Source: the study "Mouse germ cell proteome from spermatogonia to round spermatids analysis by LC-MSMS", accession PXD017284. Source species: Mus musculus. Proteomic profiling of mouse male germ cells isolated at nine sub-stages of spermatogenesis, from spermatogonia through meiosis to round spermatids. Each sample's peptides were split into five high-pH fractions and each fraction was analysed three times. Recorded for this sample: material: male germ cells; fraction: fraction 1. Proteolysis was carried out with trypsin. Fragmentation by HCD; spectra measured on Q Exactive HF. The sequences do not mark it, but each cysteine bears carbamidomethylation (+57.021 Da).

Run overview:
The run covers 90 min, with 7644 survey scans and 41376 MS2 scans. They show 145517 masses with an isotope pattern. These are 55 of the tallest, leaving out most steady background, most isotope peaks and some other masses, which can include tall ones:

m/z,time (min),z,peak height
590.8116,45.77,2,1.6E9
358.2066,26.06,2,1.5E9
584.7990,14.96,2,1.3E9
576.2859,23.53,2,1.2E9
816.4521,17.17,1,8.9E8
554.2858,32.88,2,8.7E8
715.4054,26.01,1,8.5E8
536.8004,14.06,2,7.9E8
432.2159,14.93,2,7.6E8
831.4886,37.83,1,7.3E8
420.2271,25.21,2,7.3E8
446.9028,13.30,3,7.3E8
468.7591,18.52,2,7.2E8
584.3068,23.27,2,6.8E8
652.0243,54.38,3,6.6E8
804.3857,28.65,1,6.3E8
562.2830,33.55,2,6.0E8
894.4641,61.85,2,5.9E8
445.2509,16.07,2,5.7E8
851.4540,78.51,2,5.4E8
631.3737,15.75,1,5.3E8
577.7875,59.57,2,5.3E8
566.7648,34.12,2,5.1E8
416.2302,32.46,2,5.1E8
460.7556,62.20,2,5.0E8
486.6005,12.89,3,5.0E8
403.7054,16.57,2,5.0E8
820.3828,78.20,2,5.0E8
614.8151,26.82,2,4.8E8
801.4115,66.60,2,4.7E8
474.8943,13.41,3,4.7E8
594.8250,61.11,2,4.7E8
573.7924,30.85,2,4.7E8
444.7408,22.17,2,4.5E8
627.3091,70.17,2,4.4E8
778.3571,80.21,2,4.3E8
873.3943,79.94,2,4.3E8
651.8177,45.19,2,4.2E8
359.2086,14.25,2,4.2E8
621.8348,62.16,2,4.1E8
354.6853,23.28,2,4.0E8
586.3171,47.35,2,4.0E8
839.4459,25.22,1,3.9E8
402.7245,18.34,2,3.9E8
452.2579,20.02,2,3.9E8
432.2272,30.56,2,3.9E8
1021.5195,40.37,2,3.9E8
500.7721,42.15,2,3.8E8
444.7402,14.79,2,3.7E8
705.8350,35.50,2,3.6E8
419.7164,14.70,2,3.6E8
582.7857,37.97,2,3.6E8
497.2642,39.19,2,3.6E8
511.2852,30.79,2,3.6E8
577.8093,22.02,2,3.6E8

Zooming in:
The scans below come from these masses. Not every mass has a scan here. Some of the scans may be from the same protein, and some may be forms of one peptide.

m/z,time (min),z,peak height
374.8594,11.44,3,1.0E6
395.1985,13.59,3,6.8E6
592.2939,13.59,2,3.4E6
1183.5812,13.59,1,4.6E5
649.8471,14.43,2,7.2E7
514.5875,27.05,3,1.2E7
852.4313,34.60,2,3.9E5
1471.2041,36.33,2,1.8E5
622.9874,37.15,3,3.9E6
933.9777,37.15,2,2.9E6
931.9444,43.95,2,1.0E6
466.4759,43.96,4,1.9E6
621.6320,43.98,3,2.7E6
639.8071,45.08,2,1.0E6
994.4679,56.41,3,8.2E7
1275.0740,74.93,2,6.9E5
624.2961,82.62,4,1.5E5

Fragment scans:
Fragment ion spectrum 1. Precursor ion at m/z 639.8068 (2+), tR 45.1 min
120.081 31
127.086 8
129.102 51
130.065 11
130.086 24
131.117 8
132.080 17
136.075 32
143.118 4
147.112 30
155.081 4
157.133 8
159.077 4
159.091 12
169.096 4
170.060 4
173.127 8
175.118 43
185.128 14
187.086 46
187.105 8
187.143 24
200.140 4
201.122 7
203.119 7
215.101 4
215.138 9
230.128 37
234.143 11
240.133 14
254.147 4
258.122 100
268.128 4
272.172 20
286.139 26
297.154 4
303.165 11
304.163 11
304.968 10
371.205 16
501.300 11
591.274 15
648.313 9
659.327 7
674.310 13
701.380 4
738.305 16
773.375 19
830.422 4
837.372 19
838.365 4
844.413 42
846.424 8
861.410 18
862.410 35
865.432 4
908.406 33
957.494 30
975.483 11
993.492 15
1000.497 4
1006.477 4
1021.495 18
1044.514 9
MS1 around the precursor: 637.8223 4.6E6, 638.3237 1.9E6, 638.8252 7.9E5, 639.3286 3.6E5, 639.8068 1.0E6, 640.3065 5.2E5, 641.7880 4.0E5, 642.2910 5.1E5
Shortlist:
* AWIAVM[Oxidation]SEAER (prob. 0.99)
Source protein: Protein kinase C and casein kinase substrate in neurons protein 2 (Pacsin2, Q9WVE8)
What each peak is: 159.09 W immonium | 175.12 y1 | 230.13 a2 | 258.12 b2 | 304.16 y2 | 371.21 b3 | 591.27 y5 | 674.31 y6-CH4SO | 738.31 y6 | 773.38 y7-CH4SO | 837.37 y7 | 844.41 y8-CH4SO | 908.41 y8 | 957.49 y9-CH4SO | 1021.50 y9

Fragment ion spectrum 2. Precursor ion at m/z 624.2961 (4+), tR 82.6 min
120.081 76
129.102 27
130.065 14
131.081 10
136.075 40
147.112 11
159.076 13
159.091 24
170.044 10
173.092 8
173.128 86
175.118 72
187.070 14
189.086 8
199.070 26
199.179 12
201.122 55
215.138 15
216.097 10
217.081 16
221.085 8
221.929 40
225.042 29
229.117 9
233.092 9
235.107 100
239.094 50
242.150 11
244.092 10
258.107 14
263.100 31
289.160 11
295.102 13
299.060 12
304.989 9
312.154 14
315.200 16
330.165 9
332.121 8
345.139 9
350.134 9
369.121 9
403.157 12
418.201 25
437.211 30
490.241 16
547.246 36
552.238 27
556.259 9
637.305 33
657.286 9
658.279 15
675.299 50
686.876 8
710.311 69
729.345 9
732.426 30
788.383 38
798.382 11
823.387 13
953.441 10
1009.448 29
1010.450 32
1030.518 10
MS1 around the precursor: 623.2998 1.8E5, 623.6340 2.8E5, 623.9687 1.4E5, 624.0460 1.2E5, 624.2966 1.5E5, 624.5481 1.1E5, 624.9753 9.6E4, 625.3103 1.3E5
Shortlist: no reliable match

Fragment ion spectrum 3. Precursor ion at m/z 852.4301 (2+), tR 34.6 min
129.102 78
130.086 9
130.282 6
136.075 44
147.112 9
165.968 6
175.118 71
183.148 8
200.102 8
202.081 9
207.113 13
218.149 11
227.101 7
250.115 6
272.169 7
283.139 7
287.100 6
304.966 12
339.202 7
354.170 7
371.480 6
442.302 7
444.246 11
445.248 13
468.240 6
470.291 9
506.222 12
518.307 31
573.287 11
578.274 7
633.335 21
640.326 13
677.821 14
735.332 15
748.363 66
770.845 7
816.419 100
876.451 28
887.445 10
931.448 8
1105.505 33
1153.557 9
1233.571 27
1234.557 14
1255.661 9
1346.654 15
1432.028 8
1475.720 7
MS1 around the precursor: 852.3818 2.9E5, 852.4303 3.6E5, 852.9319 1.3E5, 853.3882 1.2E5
Shortlist:
* KVEIQSSDPSALASDR at M+1 (prob. 0.99)
Source protein: DDB1- and CUL4-associated factor 4 (Dcaf4, A0A1Y7VNZ0)
What each peak is: 175.12 y1 | 339.20 b3-H2O | 442.30 a4 | 470.29 b4 | 816.42 y8 | 887.45 b8 | 931.45 y9 | 1105.51 y11 | 1233.57 y12 | 1255.66 b12 | 1346.65 y13 | 1475.72 y14

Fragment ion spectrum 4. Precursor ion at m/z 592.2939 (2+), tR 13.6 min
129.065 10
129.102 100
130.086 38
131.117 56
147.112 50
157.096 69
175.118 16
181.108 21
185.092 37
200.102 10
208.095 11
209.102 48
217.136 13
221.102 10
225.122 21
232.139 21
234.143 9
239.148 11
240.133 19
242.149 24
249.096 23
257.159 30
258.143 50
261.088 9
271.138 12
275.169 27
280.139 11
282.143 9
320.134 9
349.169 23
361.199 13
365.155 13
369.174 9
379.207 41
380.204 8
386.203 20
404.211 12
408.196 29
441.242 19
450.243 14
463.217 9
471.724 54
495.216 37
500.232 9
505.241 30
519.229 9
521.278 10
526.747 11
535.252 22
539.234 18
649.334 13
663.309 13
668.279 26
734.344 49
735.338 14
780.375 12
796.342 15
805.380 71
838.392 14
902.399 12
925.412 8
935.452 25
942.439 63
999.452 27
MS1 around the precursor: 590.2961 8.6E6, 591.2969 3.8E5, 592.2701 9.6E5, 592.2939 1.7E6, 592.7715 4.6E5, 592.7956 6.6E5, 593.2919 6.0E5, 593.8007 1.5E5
Shortlist:
* LQHAAQMEQK (prob. 0.99)
Source protein: Inositol 1,4,5-trisphosphate-gated calcium channel ITPR3 (Itpr3, P70227)
What each peak is: 129.10 y1-H2O | 130.09 y1-NH3 | 147.11 y1 | 181.11 internal-HA-CO | 200.10 internal-AQ | 209.10 internal-HA | 225.12 b2-NH3 | 242.15 b2 | 257.16 y2-H2O | 258.14 y2-NH3 | 261.09 internal-ME | 271.14 internal-AAQ | 275.17 y2 | 280.14 internal-HAA | 361.20 b3-H2O | 379.21 b3 | 386.20 y3-H2O | 404.21 y3 | 408.20 internal-QHAA | 450.24 b4 | 471.72 y8++ | 521.28 b5 | 526.75 y9-H2O++ | 535.25 y4 | 649.33 b6 | 663.31 y5 | 734.34 y6 | 780.38 b7 | 805.38 y7 | 925.41 y8-NH3 | 942.44 y8

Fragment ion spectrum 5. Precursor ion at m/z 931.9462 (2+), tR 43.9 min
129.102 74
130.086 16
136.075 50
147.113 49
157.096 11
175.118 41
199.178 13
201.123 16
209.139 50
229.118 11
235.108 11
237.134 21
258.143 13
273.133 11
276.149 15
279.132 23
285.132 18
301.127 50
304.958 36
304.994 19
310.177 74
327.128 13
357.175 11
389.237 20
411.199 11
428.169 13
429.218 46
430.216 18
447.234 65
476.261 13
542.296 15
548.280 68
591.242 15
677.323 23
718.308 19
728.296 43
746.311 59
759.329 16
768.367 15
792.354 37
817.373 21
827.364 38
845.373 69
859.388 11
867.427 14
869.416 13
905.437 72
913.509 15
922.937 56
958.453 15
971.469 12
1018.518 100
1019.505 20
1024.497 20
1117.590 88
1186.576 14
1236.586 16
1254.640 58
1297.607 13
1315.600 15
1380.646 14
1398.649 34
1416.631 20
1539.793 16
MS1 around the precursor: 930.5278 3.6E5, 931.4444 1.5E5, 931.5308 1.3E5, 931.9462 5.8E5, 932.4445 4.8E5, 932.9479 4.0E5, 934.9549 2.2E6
Shortlist:
* ETGGTYHVILDETHYK (prob. 0.99)
Source protein: General transcription factor IIH subunit 2 (Gtf2h2, Q9JIB4)
What each peak is: 129.10 y1-H2O | 130.09 y1-NH3 | 136.08 Y immonium | 147.11 y1 | 201.12 internal-LD-CO | 209.14 internal-HV-CO | 229.12 internal-LD | 237.13 internal-HV | 273.13 internal-YH-CO | 301.13 internal-YH | 310.18 y2 | 327.13 b4-H2O | 430.22 y3-NH3 | 447.23 y3 | 548.28 y4 | 591.24 b6-H2O | 677.32 y5 | 728.30 b7-H2O | 746.31 b7 | 768.37 b14-H2O++ | 792.35 y6 | 827.36 b8-H2O | 845.37 b8 | 867.43 y15++ | 905.44 y7 | 922.94 precursor-H2O++ | 958.45 b9 | 1018.52 y8 | 1117.59 y9 | 1186.58 b11 | 1254.64 y10 | 1297.61 b12-H2O | 1315.60 b12 | 1398.65 b13-H2O

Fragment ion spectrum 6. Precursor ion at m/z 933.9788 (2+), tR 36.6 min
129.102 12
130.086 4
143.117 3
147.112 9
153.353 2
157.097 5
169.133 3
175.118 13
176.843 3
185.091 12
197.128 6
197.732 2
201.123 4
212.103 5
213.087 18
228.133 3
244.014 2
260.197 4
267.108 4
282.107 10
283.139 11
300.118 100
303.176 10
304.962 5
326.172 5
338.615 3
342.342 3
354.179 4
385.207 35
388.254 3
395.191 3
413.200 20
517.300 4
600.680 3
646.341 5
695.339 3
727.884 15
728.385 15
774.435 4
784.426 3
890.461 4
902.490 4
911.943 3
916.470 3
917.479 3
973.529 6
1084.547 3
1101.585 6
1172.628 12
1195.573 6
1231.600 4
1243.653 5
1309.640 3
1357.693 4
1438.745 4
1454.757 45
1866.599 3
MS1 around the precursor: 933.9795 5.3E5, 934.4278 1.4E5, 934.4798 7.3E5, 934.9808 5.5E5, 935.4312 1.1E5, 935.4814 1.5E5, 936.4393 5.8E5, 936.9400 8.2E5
Shortlist:
* SPDLPNAAQAQKEEQLK (prob. 0.99)
Source protein: SWI/SNF-related matrix-associated actin-dependent regulator of chromatin subfamily A member 5 (Smarca5, Q91ZW3)
What each peak is: 129.10 y1-H2O | 130.09 y1-NH3 | 147.11 y1 | 157.10 a2 | 185.09 b2 | 212.10 internal-PN | 213.09 internal-PD | 260.20 y2 | 282.11 b3-H2O | 283.14 internal-PNA | 300.12 b3 | 326.17 internal-PDL | 354.18 internal-PNAA | 385.21 a4 | 388.25 y3 | 395.19 b4-H2O | 413.20 b4 | 517.30 y4 | 646.34 y5 | 695.34 b7 | 727.88 y13++ | 728.39 y13++ M+1 | 774.44 y6 | 784.43 y14++ | 890.46 y16++ | 902.49 y7 | 973.53 y8 | 1084.55 y9-NH3 | 1101.59 y9 | 1172.63 y10 | 1243.65 y11 | 1357.69 y12 | 1454.76 y13

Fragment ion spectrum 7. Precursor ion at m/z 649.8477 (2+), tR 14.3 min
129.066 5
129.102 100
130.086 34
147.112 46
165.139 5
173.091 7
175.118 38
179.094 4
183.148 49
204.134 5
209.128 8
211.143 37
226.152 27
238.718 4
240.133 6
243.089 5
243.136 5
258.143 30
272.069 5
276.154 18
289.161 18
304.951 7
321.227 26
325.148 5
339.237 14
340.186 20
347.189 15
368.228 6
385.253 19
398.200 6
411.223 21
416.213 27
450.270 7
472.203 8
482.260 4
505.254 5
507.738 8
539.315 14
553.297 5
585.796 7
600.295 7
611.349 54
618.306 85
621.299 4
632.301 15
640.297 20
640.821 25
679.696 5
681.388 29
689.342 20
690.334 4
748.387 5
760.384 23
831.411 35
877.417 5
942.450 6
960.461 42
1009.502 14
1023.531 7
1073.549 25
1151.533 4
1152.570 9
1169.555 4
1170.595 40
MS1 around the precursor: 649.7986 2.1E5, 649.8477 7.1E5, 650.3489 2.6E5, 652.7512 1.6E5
Shortlist:
* KPEKEKPEGEK (prob. 0.45)
Source protein: H2B.W histone 2 (H2bw2, Q9DAB5), if the peptide is right
What each peak is: 129.10 y1-H2O | 130.09 y1-NH3 | 147.11 y1 | 209.13 b2-NH3 | 226.15 b2 | 258.14 y2-H2O | 276.15 y2 | 585.80 y10++ | 1023.53 b9 | 1073.55 y9 | 1152.57 b10 | 1170.60 y10

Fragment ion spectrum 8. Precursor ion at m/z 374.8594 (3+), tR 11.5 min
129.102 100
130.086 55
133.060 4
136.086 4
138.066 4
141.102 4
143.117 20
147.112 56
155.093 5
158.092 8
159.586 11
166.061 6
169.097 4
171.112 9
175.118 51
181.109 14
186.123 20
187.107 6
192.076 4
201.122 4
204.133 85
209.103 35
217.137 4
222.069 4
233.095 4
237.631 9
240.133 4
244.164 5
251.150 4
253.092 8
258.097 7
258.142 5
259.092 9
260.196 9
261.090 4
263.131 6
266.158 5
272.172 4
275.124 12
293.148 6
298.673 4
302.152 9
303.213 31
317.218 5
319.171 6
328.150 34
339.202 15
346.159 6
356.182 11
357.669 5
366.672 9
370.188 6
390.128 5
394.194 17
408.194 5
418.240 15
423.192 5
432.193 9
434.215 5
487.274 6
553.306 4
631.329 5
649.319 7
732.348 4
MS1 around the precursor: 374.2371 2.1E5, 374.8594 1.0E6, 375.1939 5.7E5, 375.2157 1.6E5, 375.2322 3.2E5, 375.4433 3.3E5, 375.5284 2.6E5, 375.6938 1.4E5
Shortlist:
* HAHKEEMIK (prob. 0.99)
Source protein: Cytokine-like nuclear factor N-PAC (Glyr1, Q922P9)
What each peak is: 129.10 y1-H2O | 130.09 y1-NH3 | 147.11 y1 | 181.11 a2 | 209.10 b2 | 237.63 b4++ | 260.20 y2 | 293.15 b5-H2O++ | 302.15 b5++ | 328.15 b3-H2O | 346.16 b3 | 357.67 b6-H2O++ | 366.67 b6++ | 390.13 internal-EEM | 432.19 b7++ | 649.32 y5

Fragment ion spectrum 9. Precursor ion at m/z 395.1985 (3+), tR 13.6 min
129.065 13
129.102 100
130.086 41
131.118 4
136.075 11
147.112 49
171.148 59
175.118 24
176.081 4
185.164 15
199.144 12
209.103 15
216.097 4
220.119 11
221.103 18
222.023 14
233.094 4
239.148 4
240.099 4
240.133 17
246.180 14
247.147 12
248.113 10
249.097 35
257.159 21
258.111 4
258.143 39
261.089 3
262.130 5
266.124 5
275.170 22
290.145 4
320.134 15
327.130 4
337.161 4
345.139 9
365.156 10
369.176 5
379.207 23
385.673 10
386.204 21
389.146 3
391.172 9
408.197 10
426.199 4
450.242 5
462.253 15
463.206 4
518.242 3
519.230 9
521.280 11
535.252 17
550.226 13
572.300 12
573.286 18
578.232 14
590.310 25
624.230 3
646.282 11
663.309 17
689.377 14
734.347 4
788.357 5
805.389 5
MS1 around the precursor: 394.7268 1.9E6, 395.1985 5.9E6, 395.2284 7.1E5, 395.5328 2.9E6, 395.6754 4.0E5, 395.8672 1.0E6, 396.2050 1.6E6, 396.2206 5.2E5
Same neutral mass as scan 4, in a different charge state and at about the same time. Recurring here: scan 4's b4, b5, y1, y2, y4, y5, y6 and y7.
Shortlist:
* LQHAAQMEQK (prob. 0.99)
Source protein: Inositol 1,4,5-trisphosphate-gated calcium channel ITPR3 (Itpr3, P70227)
What each peak is: 129.10 y1-H2O | 130.09 y1-NH3 | 147.11 y1 | 257.16 y2-H2O | 258.14 y2-NH3 | 275.17 y2 | 337.16 internal-QHA | 379.21 b3 | 386.20 y3-H2O | 389.15 internal-QME | 408.20 internal-QHAA | 450.24 b4 | 463.21 y8-NH3++ | 521.28 b5 | 535.25 y4 | 646.28 y5-NH3 | 663.31 y5 | 734.35 y6 | 788.36 y7-NH3 | 805.39 y7

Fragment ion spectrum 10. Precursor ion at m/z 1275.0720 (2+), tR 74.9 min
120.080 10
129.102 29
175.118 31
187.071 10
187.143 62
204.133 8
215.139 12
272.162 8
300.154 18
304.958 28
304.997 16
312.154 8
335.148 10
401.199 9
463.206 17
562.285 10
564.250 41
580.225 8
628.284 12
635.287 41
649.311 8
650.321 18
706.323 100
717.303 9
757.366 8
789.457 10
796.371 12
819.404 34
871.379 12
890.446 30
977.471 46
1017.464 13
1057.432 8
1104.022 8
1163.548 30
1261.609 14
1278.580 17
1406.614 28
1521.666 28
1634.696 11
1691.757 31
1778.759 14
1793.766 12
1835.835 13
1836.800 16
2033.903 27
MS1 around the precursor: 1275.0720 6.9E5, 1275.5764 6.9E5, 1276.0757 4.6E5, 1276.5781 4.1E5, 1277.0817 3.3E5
Shortlist:
* GELTDPTGSGLDQDWSAIAATQCR (prob. 0.99)
Source protein: Inositol 1,4,5-trisphosphate-gated calcium channel ITPR3 (Itpr3, P70227)
What each peak is: 175.12 y1 | 187.07 b2 | 187.14 internal-LT-CO | 215.14 internal-LT | 272.16 a3 | 300.15 b3 | 335.15 y2 | 401.20 b4 | 463.21 y3 | 564.25 y4 | 635.29 y5 | 706.32 y6 | 819.40 y7 | 890.45 y8 | 977.47 y9 | 1017.46 y19++ | 1163.55 y10 | 1278.58 y11 | 1406.61 y12 | 1521.67 y13 | 1691.76 y15 | 1835.84 y17 | 2033.90 y19

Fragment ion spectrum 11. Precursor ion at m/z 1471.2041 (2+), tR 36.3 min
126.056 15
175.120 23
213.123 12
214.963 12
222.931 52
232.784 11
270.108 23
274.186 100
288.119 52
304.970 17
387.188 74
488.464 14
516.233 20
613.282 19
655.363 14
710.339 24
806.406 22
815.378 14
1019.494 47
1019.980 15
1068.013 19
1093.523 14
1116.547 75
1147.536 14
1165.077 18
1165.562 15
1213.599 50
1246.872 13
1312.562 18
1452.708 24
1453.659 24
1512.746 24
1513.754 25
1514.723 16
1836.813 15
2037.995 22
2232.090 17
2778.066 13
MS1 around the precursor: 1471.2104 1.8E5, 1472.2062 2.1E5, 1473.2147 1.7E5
Shortlist:
* [Acetyl]-SSAVEPPPPPPPESAPSKPSAAGAGGSSSGNK (prob. 0.90)
Source protein: SWI/SNF-related matrix-associated actin-dependent regulator of chromatin subfamily A member 5 (Smarca5, Q91ZW3)
What each peak is: 270.11 b3-H2O | 288.12 b3 | 387.19 b4 | 516.23 b5 | 613.28 b6 | 710.34 b7 | 1019.49 y23++ | 1068.01 y24++ | 1116.55 y25++ | 1147.54 y14 | 1165.08 y26++ | 1213.60 y27++ | 1512.75 y18-H2O | 1513.75 y18-H2O M+1 | 2038.00 y23 | 2232.09 y25

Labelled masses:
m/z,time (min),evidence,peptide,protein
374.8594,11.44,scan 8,HAHKEEMIK,Glyr1
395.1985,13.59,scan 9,LQHAAQMEQK,Itpr3
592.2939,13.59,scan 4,LQHAAQMEQK,Itpr3
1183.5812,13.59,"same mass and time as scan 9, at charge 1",LQHAAQMEQK,Itpr3
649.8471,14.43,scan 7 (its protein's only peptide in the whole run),KPEKEKPEGEK (only a guess),"H2bw2, if the peptide is right (rests on one peptide)"
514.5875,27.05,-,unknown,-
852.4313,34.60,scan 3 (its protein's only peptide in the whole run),KVEIQSSDPSALASDR at M+1,Dcaf4 (rests on one peptide)
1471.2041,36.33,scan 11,[Acetyl]-SSAVEPPPPPPPESAPSKPSAAGAGGSSSGNK,Smarca5
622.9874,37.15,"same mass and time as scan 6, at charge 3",SPDLPNAAQAQKEEQLK,Smarca5
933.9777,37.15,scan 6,SPDLPNAAQAQKEEQLK,Smarca5
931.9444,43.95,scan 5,ETGGTYHVILDETHYK,Gtf2h2
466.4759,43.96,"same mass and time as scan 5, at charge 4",ETGGTYHVILDETHYK,Gtf2h2
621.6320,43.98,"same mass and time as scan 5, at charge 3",ETGGTYHVILDETHYK,Gtf2h2
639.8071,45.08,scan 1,AWIAVM[Oxidation]SEAER,Pacsin2
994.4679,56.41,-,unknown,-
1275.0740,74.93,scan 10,GELTDPTGSGLDQDWSAIAATQCR,Itpr3
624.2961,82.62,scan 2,unknown,-

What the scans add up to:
- Scans 4, 9 and 10: 2 peptides of Inositol 1,4,5-trisphosphate-gated calcium channel ITPR3 (Itpr3, P70227). These scans cover residues 93-102 and 1704-1727 of its 2670 residues.
- Scans 6 and 11: 2 peptides of SWI/SNF-related matrix-associated actin-dependent regulator of chromatin subfamily A member 5 (Smarca5, Q91ZW3). These scans cover residues 2-33 and 802-818 of its 1051 residues.